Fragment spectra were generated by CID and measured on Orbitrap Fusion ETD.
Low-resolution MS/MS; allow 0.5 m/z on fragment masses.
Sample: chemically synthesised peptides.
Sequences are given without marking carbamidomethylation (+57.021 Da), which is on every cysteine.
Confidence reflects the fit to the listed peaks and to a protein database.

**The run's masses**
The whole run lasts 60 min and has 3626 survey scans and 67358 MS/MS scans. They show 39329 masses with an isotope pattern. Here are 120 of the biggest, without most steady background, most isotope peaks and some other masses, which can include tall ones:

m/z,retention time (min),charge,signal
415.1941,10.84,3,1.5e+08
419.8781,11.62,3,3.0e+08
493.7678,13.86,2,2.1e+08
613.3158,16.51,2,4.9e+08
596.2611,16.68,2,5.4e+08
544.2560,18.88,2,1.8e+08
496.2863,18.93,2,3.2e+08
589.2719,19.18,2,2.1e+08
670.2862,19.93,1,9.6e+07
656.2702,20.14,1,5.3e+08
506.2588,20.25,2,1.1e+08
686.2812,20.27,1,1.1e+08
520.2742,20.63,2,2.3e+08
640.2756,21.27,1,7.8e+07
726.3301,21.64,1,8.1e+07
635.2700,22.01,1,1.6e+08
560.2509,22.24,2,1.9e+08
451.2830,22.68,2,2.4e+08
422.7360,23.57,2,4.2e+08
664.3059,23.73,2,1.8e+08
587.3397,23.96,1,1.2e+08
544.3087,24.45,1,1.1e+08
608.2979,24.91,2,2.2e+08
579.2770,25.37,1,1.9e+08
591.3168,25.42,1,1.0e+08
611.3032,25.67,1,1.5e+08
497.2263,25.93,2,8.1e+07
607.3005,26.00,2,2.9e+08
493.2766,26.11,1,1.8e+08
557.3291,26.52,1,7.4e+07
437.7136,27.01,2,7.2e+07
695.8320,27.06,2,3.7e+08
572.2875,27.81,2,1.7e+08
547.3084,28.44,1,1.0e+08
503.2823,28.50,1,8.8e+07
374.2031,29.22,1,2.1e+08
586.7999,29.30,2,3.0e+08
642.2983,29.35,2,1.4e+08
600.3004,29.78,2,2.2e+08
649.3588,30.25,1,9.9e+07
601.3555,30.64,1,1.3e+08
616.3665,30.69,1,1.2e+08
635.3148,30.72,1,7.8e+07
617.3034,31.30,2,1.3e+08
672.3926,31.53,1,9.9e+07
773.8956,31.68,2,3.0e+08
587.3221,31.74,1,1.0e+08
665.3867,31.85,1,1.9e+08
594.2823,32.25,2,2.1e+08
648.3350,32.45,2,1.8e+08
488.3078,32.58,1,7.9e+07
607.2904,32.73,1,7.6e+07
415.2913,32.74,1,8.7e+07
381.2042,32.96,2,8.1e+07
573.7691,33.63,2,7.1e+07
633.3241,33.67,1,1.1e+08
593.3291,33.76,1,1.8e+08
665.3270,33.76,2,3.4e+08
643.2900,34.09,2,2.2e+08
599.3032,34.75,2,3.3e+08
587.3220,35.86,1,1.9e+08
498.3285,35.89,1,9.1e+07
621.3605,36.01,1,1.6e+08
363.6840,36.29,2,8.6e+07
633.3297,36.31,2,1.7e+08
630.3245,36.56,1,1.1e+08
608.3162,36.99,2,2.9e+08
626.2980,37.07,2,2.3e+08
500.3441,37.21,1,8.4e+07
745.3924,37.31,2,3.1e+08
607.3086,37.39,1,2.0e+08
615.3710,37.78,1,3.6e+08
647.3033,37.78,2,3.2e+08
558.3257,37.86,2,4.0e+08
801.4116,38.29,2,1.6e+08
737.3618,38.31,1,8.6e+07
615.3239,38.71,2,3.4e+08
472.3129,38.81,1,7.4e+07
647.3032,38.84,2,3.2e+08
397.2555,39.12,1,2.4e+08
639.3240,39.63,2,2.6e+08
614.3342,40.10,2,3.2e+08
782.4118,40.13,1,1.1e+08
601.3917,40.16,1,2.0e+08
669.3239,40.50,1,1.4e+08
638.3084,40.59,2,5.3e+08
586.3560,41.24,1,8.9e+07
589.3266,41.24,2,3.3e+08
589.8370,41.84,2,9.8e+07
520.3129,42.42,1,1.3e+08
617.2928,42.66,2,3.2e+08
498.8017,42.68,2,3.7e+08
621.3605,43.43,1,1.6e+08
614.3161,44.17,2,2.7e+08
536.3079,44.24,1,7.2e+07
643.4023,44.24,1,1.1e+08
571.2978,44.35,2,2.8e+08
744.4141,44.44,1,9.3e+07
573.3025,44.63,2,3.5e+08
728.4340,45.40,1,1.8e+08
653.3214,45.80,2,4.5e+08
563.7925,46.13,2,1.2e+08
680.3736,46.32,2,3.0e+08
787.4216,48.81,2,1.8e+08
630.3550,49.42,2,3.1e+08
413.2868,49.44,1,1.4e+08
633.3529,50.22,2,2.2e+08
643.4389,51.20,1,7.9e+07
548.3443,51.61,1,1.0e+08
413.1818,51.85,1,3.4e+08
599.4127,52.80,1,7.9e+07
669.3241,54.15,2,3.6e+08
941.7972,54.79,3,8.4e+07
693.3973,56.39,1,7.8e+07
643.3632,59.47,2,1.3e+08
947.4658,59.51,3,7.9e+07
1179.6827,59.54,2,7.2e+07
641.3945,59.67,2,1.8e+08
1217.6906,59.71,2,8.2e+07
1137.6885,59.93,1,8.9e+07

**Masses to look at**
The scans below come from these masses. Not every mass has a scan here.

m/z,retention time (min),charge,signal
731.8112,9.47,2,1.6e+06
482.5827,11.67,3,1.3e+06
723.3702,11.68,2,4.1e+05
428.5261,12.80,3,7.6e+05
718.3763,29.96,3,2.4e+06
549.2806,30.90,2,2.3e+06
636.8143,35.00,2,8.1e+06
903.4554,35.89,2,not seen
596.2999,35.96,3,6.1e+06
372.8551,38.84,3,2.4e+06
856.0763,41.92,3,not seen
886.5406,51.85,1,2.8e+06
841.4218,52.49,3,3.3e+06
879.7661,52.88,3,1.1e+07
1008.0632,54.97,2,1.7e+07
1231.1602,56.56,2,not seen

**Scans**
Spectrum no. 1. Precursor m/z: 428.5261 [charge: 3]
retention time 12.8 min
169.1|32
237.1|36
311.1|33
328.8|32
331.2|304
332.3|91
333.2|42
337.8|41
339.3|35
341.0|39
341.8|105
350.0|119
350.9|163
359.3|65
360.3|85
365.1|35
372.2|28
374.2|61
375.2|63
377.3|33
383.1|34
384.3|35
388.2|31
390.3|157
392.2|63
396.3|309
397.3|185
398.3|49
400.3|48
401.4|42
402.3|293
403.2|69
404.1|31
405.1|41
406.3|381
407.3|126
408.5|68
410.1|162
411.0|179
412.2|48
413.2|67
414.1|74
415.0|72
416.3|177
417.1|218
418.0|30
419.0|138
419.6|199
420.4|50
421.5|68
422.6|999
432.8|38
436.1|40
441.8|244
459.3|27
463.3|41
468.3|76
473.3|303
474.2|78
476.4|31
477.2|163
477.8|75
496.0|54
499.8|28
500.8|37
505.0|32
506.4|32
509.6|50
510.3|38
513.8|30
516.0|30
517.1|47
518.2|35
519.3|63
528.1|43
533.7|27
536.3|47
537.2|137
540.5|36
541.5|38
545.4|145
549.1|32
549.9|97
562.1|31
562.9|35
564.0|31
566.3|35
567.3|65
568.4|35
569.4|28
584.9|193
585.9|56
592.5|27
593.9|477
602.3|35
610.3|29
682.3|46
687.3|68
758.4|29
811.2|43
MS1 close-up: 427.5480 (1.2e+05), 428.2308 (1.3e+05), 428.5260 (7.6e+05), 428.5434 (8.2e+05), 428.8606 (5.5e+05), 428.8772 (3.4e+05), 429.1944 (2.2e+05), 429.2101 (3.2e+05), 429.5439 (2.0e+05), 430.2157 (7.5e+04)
Top hit: WHGGEDEAAPSK (confidence 99%)
Peaks accounted for: 422.6 is precursor-H2O^3 | 406.3 is b7^2 | 331.2 is y3 | 473.3 is y5 | 402.3 is y4 | 441.8 is b8^2 | 477.2 is b9^2 | 341.8 is b6^2 | 474.2 is y5+i | 403.2 is y4+i | 567.3 is b5 | 682.3 is b6 | 602.3 is y6

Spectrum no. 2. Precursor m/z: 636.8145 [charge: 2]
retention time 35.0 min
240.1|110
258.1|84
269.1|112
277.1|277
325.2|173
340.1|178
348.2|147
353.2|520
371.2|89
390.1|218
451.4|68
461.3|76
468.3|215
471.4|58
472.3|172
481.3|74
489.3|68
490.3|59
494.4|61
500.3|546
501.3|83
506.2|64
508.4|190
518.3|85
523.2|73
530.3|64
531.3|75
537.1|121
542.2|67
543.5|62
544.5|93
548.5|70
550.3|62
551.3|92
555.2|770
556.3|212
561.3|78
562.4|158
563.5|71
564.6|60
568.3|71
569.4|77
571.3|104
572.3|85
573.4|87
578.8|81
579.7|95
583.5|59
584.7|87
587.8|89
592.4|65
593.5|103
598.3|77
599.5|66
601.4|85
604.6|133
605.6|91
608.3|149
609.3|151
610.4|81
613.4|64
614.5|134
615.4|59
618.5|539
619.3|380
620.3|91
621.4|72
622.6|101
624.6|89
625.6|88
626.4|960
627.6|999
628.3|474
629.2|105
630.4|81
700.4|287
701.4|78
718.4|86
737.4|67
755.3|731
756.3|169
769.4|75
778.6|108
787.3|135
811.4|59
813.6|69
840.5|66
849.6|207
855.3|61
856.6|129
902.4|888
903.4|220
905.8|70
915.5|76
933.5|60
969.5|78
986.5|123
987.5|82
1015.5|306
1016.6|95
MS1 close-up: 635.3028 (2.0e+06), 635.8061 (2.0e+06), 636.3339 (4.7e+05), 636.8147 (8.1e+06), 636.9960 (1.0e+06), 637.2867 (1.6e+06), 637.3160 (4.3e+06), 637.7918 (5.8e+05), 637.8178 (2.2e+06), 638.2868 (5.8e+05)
Top hit: EQIFEASQAHL (confidence 99%)
Peaks accounted for: 627.6 is precursor-H2O^2 | 626.4 is y6 | 902.4 is y8 | 555.2 is y5 | 755.3 is y7 | 500.3 is b4-H2O | 353.2 is b3-H2O | 1015.5 is y9 | 700.4 is b6-H2O | 903.4 is y8+i | 468.3 is y4 | 556.3 is y5+i | 508.4 is y9^2 | 340.1 is y3 | 756.3 is y7+i | 609.3 is y6-NH3 | 608.3 is y6-H2O | 787.3 is b7-H2O | 986.5 is b9-H2O | 269.1 is y2 | 240.1 is b2-H2O | 1016.6 is y9+i | 371.2 is b3 | 718.4 is b6 | 518.3 is b4 | 258.1 is b2 | 501.3 is b4-H2O+i | 987.5 is b9-H2O+i | 915.5 is b8-H2O | 737.4 is y7-H2O | 933.5 is b8

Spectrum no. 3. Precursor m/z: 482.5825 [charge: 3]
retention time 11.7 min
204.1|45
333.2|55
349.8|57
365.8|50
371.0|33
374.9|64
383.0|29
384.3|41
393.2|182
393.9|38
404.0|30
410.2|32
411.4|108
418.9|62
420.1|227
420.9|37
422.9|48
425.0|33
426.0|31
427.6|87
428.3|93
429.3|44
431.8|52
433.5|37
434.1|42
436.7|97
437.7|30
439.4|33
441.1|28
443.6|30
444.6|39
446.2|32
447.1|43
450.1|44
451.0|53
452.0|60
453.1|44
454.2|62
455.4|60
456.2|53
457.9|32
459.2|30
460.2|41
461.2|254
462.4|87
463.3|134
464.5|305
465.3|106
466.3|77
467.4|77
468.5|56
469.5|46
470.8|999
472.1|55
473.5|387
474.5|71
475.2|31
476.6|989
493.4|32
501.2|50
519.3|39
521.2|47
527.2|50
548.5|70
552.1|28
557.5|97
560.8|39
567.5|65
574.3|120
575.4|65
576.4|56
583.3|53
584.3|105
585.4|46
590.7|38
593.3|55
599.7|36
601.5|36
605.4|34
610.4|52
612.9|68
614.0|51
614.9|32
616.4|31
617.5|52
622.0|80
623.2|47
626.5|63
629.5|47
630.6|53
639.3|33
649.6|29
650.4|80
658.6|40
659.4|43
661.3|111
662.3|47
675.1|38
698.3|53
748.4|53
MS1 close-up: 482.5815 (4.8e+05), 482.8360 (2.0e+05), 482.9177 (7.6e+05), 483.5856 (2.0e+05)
Top hit: RVAEAGNSSIQEGK (confidence 99%)
Peaks accounted for: 476.6 is precursor-H2O^3 | 461.2 is y4 | 393.2 is b8^2 | 574.3 is y5 | 661.3 is y6 | 584.3 is b6 | 557.5 is b11^2 | 436.7 is b9^2 | 462.4 is y4+i | 650.4 is b13^2 | 333.2 is y3 | 698.3 is b7 | 748.4 is y7 | 662.3 is y6+i | 585.4 is b6+i

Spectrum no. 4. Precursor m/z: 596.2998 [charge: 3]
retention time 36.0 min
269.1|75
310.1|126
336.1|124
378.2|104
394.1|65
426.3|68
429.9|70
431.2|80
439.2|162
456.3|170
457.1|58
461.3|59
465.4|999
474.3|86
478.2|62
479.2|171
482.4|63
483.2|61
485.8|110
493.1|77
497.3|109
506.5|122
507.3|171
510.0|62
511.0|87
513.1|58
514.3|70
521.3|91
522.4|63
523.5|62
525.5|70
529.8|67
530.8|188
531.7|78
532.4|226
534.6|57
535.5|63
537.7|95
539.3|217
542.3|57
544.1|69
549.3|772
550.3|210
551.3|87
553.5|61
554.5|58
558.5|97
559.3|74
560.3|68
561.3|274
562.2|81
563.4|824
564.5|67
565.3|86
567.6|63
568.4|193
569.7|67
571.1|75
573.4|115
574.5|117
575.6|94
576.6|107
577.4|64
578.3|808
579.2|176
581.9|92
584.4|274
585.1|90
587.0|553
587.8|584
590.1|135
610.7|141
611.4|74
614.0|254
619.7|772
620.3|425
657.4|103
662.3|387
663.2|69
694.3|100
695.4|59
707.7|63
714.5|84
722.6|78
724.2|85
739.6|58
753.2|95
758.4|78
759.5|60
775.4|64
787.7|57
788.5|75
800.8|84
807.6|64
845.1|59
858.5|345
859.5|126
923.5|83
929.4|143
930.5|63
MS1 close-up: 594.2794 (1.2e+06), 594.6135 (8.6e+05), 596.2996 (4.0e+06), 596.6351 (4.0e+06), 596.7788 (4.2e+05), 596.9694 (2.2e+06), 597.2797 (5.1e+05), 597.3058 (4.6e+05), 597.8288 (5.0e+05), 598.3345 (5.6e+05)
Top hit: GHLLQPPDPGLTSNFGH (confidence 99%)
Peaks accounted for: 465.4 is y9^2 | 563.4 is b11^2 | 619.7 is y12^2 | 549.3 is b5 | 662.3 is y6 | 858.5 is b8 | 561.3 is y5 | 614.0 is b12^2 | 550.3 is b5+i | 929.4 is y9 | 859.5 is b8+i | 657.4 is b13^2 | 521.3 is a5 | 474.3 is y4 | 714.5 is b14^2 | 562.2 is y5+i | 663.2 is y6+i | 775.4 is y7 | 930.5 is y9+i

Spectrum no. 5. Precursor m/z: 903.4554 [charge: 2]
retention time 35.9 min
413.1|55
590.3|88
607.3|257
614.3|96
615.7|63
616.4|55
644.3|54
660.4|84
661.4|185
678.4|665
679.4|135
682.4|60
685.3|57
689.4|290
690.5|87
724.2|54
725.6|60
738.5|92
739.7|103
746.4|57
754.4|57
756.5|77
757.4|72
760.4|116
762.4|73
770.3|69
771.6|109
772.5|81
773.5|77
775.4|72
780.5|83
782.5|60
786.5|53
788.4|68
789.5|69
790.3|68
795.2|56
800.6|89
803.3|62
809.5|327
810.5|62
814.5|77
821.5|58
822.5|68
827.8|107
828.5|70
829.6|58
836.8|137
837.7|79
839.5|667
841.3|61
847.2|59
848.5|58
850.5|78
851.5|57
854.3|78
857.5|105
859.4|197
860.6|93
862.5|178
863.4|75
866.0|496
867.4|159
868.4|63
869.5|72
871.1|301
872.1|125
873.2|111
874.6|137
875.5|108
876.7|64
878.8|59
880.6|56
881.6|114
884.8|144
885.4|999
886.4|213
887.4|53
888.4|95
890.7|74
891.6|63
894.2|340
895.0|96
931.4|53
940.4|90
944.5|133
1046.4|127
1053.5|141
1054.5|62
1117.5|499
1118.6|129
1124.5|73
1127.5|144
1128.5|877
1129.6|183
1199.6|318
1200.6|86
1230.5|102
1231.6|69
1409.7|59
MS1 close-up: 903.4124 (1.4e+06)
Top hit: QGPNPLAPSPSAPSTSAGLG (confidence 90%)
Peaks accounted for: 1128.5 is y13 | 678.4 is b7 | 1117.5 is b12 | 894.2 is precursor-H2O^2 | 1199.6 is y14 | 689.4 is y8 | 607.3 is b6 | 661.4 is b7-NH3 | 1129.6 is y13+i | 862.5 is b9 | 679.4 is b7+i | 944.5 is y11 | 1118.6 is b12+i | 1046.4 is b11 | 760.4 is y9 | 590.3 is b6-NH3 | 690.5 is y8+i | 1200.6 is y14+i | 660.4 is b7-H2O | 863.4 is b9+i | 775.4 is b8 | 1409.7 is y16

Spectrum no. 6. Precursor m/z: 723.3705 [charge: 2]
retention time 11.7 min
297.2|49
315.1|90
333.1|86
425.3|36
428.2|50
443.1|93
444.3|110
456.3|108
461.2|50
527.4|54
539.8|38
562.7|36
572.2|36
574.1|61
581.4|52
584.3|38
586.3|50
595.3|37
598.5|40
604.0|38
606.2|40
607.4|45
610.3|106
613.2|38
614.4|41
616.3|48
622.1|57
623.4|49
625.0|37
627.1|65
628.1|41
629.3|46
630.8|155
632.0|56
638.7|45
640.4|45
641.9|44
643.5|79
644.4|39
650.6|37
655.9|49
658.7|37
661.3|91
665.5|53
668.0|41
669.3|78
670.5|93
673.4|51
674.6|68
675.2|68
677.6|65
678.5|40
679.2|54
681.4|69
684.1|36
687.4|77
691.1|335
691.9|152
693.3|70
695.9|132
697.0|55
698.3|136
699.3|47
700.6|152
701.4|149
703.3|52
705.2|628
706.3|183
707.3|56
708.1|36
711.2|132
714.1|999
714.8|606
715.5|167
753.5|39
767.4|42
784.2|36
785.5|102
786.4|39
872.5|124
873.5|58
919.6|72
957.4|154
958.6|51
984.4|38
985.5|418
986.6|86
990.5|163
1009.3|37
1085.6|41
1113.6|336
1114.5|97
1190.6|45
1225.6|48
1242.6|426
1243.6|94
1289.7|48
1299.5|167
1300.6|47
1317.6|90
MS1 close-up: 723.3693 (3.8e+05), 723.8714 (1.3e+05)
Same neutral mass as scan 3, at another charge and at about the same time. Recurring here: scan 3's b6, b7, y3, y4 and y6.
Top hit: RVAEAGNSSIQEGK (confidence 99%)
Peaks accounted for: 714.1 is precursor-H2O^2 | 1242.6 is b12 | 985.5 is b10 | 1113.6 is b11 | 1299.5 is b13 | 990.5 is y10 | 957.4 is a10 | 698.3 is b7 | 872.5 is b9 | 444.3 is y4-NH3 | 456.3 is b4 | 785.5 is b8 | 1114.5 is b11+i | 1243.6 is b12+i | 443.1 is y4-H2O | 670.5 is a7 | 661.3 is y6 | 315.1 is y3-H2O | 333.1 is y3 | 986.6 is b10+i | 919.6 is y9 | 681.4 is b7-NH3 | 873.5 is b9+i | 527.4 is b5 | 461.2 is y4 | 1289.7 is y13 | 1225.6 is b12-NH3 | 1300.6 is b13+i | 699.3 is b7+i | 1190.6 is y12 | 767.4 is b8-H2O | 786.4 is b8+i | 584.3 is b6

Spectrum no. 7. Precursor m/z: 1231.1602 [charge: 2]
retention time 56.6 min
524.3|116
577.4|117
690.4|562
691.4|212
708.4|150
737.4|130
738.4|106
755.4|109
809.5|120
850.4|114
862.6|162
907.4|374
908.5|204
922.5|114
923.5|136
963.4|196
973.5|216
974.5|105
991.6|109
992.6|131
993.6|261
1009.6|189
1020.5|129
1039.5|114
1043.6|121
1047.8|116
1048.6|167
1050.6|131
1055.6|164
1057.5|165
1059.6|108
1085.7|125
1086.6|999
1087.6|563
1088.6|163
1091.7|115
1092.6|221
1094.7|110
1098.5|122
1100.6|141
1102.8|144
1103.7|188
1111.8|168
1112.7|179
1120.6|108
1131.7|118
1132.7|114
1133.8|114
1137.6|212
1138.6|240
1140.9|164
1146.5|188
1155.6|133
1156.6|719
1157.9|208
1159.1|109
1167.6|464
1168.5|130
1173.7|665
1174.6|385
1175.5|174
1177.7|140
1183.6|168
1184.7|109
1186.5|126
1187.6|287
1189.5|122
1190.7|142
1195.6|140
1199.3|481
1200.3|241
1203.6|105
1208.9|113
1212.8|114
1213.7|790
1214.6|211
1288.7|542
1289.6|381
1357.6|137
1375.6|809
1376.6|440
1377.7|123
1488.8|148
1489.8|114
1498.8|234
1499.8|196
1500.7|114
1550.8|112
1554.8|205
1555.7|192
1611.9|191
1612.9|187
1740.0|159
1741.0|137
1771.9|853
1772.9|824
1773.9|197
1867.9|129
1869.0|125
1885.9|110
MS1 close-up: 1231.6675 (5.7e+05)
Top hit: YSVKVLPWLSPEVLQQNLQGY (confidence 99%)
Peaks accounted for: 1086.6 is b9 | 1771.9 is y15 | 1772.9 is y15+i | 1375.6 is y12 | 1156.6 is b10-NH3 | 1173.7 is b10 | 1087.6 is b9+i | 690.4 is b6 | 1288.7 is y11 | 1376.6 is y12+i | 1174.6 is b10+i | 1289.6 is y11+i | 1498.8 is b13 | 973.5 is b8 | 691.4 is b6+i | 1499.8 is b13+i | 963.4 is y8 | 1611.9 is b14 | 1612.9 is b14+i | 1740.0 is b15 | 1488.8 is y13 | 1741.0 is b15+i | 1357.6 is y12-H2O | 1155.6 is b10-H2O | 1867.9 is y16-NH3 or b16 | 577.4 is b5 | 850.4 is y7 | 1489.8 is y13+i | 974.5 is b8+i

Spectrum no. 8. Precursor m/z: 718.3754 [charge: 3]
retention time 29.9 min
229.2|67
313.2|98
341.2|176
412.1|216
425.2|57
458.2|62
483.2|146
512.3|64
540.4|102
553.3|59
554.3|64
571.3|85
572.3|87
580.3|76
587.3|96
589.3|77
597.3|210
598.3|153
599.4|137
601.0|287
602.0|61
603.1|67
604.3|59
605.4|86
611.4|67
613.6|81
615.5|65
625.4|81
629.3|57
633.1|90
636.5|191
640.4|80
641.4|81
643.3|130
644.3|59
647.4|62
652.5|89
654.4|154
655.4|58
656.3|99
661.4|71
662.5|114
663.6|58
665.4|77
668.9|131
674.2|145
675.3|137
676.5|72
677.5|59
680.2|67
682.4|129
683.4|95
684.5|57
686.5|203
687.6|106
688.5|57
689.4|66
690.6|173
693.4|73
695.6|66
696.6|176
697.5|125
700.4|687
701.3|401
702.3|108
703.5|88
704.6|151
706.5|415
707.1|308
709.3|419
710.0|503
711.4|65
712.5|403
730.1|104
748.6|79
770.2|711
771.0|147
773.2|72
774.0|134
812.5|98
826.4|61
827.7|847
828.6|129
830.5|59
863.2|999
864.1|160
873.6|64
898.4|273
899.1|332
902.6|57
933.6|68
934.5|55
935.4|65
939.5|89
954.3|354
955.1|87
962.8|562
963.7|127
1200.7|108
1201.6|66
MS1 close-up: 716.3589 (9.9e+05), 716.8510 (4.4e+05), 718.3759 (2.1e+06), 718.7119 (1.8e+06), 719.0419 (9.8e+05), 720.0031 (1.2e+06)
Top hit: QTGAAADIPQPAVRHQGPEPL (confidence 99%)
Peaks accounted for: 863.2 is y16^2 | 827.7 is y15^2 | 770.2 is y14^2 | 962.8 is y19^2 | 712.5 is precursor-H2O^3 | 601.0 is y11^2 | 898.4 is y17^2 or b18^2 | 412.1 is b5-NH3 | 597.3 is b7-H2O | 483.2 is b6-NH3 | 1200.7 is y11 | 812.5 is b16-H2O^2 | 587.3 is a7 | 640.4 is y6 | 933.6 is y8 | 229.2 is y2 | 1201.6 is y11+i | 935.4 is b10-H2O | 615.5 is b7 | 711.4 is b8-NH3 | 512.3 is y5

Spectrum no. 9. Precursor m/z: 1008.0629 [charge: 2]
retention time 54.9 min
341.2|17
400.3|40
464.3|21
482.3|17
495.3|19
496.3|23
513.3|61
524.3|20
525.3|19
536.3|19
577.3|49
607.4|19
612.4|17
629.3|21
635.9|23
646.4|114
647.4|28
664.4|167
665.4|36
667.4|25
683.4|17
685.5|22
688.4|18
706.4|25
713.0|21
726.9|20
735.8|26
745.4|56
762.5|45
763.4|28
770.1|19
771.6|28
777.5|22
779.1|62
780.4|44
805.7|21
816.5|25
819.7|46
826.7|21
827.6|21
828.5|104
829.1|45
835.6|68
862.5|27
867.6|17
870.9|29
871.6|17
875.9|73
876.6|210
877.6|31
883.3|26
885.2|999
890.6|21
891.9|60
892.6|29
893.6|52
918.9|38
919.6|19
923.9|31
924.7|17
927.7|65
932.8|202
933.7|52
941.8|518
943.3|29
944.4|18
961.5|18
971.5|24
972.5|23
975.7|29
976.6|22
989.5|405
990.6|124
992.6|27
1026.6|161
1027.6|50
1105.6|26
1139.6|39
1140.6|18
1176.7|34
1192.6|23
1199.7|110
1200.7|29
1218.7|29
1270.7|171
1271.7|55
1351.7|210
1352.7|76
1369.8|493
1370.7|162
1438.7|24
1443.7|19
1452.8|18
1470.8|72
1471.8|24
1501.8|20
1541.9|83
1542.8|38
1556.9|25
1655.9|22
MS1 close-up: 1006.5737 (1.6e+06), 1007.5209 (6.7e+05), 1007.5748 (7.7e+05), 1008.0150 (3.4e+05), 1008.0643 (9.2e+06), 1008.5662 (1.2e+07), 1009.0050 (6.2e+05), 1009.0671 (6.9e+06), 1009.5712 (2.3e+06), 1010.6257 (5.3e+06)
Top hit: VLNHLSPDLPLAVTANLID (confidence 99%)
Peaks accounted for: 885.2 is b17^2 | 941.8 is b18^2 | 1369.8 is b13 | 989.5 is b9 | 876.6 is b8 | 1351.7 is y13 | 1270.7 is b12 | 664.4 is b6 | 1370.7 is b13+i | 1026.6 is y10 | 990.6 is b9+i | 646.4 is y6 or b6-H2O | 1199.7 is b11 | 828.5 is b16^2 | 1541.9 is b15 | 1470.8 is b14 | 745.4 is y7 | 1271.7 is b12+i | 1027.6 is y10+i | 577.3 is b5 | 1139.6 is y11 | 1542.8 is b15+i | 665.4 is b6+i | 877.6 is b8+i | 1200.7 is b11+i | 816.5 is y8 | 1438.7 is y14 | 1471.8 is b14+i | 971.5 is b9-H2O | 1655.9 is b16 | 629.3 is y6-NH3 | 464.3 is b4 | 1452.8 is b14-H2O | 1140.6 is y11+i

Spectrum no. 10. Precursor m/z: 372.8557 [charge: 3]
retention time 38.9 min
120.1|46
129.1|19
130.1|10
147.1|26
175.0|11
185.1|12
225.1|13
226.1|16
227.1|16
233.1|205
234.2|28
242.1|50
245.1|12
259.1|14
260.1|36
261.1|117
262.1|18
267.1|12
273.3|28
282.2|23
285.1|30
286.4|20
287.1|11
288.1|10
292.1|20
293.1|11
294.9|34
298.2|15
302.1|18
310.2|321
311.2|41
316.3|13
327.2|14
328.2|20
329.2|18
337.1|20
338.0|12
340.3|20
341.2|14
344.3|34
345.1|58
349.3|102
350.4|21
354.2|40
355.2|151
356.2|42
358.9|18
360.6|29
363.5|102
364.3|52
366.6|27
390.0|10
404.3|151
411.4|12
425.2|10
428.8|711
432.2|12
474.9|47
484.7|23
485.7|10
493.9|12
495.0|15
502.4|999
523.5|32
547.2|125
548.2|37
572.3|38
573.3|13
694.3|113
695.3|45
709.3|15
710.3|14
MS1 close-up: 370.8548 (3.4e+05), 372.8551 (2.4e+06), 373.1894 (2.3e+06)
Top hit: IFFHFDYK (confidence 99%)
Peaks accounted for: 502.4 is y7^2 | 428.8 is y6^2 | 310.2 is y2 | 233.1 is a2 | 404.3 is b6^2 | 355.2 is y5^2 | 261.1 is b2 | 120.1 is immonium F | 572.3 is y4 | 273.3 is b4^2 | 147.1 is y1 | 573.3 is y4+i

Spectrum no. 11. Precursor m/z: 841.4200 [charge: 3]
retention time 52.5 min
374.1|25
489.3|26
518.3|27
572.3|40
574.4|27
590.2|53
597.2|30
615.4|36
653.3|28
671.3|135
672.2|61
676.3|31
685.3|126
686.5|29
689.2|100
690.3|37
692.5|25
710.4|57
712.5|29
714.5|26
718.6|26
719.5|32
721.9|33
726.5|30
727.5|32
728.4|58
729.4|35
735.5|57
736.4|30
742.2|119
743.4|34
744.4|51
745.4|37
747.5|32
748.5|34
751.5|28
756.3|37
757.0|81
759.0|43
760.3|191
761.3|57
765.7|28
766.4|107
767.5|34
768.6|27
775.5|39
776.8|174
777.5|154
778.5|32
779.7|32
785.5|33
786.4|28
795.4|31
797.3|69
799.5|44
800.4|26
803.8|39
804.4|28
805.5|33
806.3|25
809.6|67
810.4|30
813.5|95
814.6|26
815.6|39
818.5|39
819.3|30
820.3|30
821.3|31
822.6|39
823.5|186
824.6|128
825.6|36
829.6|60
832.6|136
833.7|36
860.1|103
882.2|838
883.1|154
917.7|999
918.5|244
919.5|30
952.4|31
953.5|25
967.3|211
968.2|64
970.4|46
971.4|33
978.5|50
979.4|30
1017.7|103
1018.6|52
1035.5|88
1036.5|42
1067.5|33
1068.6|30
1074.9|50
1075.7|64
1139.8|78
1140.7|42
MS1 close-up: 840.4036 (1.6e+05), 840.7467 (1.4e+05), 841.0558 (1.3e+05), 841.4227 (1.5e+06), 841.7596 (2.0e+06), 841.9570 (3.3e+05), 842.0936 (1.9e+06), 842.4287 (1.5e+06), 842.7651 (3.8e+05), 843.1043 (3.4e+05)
Top hit: DEEDTVAPLPGHLLGPDPYALFR (confidence 99%)
Peaks accounted for: 917.7 is y17^2 | 882.2 is y16^2 | 967.3 is y18^2 | 760.3 is b7 | 776.8 is y14^2 | 671.3 is b6-H2O | 742.2 is b7-H2O | 766.4 is y6 | 1017.7 is y19^2 | 689.2 is b6 | 1035.5 is y9 | 672.2 is b6-H2O+i | 761.3 is b7+i | 590.2 is b5 | 978.5 is y8 | 970.4 is b9 | 1036.5 is y9+i | 690.3 is b6+i | 743.4 is b7-H2O+i | 767.5 is y6+i | 1067.5 is b10 | 971.4 is b9+i | 979.4 is y8+i | 374.1 is b3

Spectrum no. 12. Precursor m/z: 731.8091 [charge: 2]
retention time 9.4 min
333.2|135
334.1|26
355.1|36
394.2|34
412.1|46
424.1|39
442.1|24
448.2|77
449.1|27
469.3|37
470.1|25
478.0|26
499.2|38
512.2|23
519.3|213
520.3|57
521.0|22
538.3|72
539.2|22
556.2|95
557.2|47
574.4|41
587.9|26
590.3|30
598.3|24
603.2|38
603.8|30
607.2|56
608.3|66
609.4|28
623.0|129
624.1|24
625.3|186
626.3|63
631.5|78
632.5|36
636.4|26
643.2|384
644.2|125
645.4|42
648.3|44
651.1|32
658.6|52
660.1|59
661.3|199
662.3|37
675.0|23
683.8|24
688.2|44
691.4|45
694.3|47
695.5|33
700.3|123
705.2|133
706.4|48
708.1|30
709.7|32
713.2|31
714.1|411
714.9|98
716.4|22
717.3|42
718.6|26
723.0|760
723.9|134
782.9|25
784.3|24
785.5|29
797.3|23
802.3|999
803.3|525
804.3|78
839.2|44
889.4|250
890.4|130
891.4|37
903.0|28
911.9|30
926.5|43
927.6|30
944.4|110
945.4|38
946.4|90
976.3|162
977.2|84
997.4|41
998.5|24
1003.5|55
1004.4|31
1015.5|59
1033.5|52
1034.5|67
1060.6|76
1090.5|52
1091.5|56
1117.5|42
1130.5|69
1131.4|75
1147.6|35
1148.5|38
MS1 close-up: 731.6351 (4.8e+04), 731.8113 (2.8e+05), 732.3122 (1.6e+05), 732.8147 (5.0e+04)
Top hit: GGSGGGGGSSPGEADTGR (confidence 99%)
Peaks accounted for: 802.3 is y8 | 723.0 is precursor-H2O^2 | 803.3 is y8+i | 643.2 is b10-H2O | 889.4 is y9 | 519.3 is y5 | 661.3 is b10 | 976.3 is y10 | 333.2 is y3 | 705.2 is y7 | 890.4 is y9+i | 644.2 is b10-H2O+i | 944.4 is b13 | 556.2 is b9-H2O | 977.2 is y10+i | 448.2 is y4 | 520.3 is y5+i | 1033.5 is y11 | 1090.5 is y12 | 706.4 is y7+i | 557.2 is b9-H2O+i | 412.1 is b7-H2O | 648.3 is y6 | 997.4 is b14-H2O | 945.4 is b13+i | 662.3 is b10+i | 355.1 is b6-H2O | 1147.6 is y13 | 449.1 is y4+i | 998.5 is b14-H2O+i | 797.3 is b12-H2O

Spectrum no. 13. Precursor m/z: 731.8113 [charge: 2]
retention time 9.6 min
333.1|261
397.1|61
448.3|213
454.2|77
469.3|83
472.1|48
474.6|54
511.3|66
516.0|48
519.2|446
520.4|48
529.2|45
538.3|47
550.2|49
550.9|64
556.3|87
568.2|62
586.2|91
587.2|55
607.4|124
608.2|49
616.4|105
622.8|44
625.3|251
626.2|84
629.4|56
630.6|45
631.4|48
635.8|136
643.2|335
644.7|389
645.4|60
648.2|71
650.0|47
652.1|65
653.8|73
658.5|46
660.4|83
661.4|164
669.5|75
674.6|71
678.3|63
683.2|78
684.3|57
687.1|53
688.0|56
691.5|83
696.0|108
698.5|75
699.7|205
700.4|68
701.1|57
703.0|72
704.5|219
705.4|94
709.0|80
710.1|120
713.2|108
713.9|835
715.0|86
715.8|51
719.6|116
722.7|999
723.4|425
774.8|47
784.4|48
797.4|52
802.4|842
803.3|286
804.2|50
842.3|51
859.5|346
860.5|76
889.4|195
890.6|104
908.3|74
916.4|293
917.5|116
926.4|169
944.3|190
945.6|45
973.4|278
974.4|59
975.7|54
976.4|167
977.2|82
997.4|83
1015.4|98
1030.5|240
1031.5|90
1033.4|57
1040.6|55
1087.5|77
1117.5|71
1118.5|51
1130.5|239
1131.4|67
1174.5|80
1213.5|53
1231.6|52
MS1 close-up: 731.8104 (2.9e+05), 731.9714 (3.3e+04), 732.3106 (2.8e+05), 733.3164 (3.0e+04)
The same precursor as scan 12 and at about the same time. Recurring here: that scan's y3, y4, y5, y6, y8, y9, y10 and y11.
Top hit: GGSGGGGGSSPGEADTGR (confidence 99%)
Peaks accounted for: 722.7 is precursor-H2O^2 | 802.4 is y8 | 519.2 is y5 | 643.2 is b10-H2O | 803.3 is y8+i | 333.1 is y3 | 1130.5 is b15 | 448.3 is y4 | 889.4 is y9 | 944.3 is b13 | 926.4 is b13-H2O | 976.4 is y10 | 661.4 is b10 | 890.6 is y9+i | 1015.4 is b14 | 556.3 is b9-H2O | 469.3 is b8-H2O | 997.4 is b14-H2O | 648.2 is y6 | 1131.4 is b15+i | 1033.4 is y11 | 1213.5 is b16-H2O | 1231.6 is b16 | 784.4 is y8-H2O | 520.4 is y5+i

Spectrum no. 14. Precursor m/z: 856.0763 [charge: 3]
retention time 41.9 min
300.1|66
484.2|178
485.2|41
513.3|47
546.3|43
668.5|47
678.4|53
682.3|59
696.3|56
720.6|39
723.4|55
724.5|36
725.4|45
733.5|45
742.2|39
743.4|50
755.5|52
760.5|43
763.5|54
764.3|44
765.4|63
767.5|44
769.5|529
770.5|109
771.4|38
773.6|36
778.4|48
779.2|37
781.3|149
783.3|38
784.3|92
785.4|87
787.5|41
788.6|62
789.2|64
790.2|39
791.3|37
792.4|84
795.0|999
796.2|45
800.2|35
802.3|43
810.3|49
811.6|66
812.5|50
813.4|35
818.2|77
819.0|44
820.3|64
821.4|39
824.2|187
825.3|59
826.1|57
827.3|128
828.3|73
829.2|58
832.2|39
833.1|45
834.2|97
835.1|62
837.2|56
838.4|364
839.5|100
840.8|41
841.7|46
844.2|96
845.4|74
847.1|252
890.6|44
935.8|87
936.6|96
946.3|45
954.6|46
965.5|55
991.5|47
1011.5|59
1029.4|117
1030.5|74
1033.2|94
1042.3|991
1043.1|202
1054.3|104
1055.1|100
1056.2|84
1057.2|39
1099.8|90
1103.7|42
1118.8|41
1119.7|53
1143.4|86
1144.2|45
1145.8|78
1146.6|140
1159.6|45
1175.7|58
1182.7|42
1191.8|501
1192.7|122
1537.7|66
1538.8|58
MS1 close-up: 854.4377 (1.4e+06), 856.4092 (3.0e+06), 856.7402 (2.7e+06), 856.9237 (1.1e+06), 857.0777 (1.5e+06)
Top hit: PSPSDPDYGLPPLAGHSLSWTDEK (confidence 99%)
Peaks accounted for: 795.0 is y22^3 | 1042.3 is y19^2 | 769.5 is y14^2 | 1191.8 is y22^2 | 484.2 is b5 | 1029.4 is b10 | 1033.2 is y19-H2O^2 | 1099.8 is y20^2 | 935.8 is y17^2 or b19-H2O^2 | 1143.4 is y21^2 | 792.4 is b16-H2O^2 | 1030.5 is b10+i | 1537.7 is y14 | 765.4 is y6 | 1538.8 is y14+i | 696.3 is b7 | 965.5 is y8 | 1159.6 is y10 | 485.2 is b5+i

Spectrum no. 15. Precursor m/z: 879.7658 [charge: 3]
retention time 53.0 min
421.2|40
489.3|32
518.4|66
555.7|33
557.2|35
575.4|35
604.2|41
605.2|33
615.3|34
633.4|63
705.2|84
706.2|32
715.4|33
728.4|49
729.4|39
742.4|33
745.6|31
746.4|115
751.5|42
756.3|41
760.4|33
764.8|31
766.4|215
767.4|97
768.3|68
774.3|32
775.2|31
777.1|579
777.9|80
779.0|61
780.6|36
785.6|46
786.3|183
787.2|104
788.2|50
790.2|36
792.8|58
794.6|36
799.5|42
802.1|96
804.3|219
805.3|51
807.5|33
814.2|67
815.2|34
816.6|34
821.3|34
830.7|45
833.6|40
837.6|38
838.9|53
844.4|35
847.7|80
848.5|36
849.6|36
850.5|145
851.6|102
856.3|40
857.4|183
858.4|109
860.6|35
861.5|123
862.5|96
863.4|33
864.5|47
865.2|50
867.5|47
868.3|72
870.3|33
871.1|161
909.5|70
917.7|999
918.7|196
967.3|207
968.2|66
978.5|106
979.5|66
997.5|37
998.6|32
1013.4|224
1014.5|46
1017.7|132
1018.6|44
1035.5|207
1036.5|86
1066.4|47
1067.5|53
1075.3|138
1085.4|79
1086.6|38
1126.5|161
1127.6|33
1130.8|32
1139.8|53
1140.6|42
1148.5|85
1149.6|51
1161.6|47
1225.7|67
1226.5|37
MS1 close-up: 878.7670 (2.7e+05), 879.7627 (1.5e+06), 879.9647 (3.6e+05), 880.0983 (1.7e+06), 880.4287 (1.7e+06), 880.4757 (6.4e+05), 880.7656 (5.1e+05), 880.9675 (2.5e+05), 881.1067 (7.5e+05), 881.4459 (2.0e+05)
Compared with scan 11, the neutral mass is about 115.04 Da heavier. The peaks in common include that scan's y6, y8, y9, y14^2, y17^2, y18^2 and y19^2. Moved by the same mass: that scan's b5 to 705.2 (b6 here), b6 to 804.3 (b7 here), b9 to 1085.4 (b10 here).
Top hit: DDEEDTVAPLPGHLLGPDPYALFR (confidence 99%)
Peaks accounted for: 917.7 is y17^2 | 777.1 is y14^2 | 804.3 is b7 | 766.4 is y6 | 967.3 is y18^2 | 1035.5 is y9 | 786.3 is b7-H2O | 857.4 is b8-H2O | 1075.3 is y20^2 | 1017.7 is y19^2 | 858.4 is b8-H2O+i | 978.5 is y8 | 787.2 is b7-H2O+i | 767.4 is y6+i | 802.1 is b15^2 | 1036.5 is y9+i | 1148.5 is y10 | 705.2 is b6 | 1085.4 is b10 | 979.5 is y8+i | 1149.6 is y10+i | 805.3 is b7+i | 604.2 is b5 | 1086.6 is b10+i | 706.2 is b6+i

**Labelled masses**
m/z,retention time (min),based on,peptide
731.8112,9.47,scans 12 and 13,GGSGGGGGSSPGEADTGR
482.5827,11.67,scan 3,RVAEAGNSSIQEGK
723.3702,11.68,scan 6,RVAEAGNSSIQEGK
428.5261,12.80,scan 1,WHGGEDEAAPSK
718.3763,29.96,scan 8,QTGAAADIPQPAVRHQGPEPL
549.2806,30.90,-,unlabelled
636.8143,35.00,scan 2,EQIFEASQAHL
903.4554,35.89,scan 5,QGPNPLAPSPSAPSTSAGLG
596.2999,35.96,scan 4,GHLLQPPDPGLTSNFGH
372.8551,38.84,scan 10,IFFHFDYK
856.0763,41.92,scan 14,PSPSDPDYGLPPLAGHSLSWTDEK
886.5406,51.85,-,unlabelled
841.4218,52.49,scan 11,DEEDTVAPLPGHLLGPDPYALFR
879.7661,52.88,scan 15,DDEEDTVAPLPGHLLGPDPYALFR
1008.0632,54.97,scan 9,VLNHLSPDLPLAVTANLID
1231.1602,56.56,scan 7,YSVKVLPWLSPEVLQQNLQGY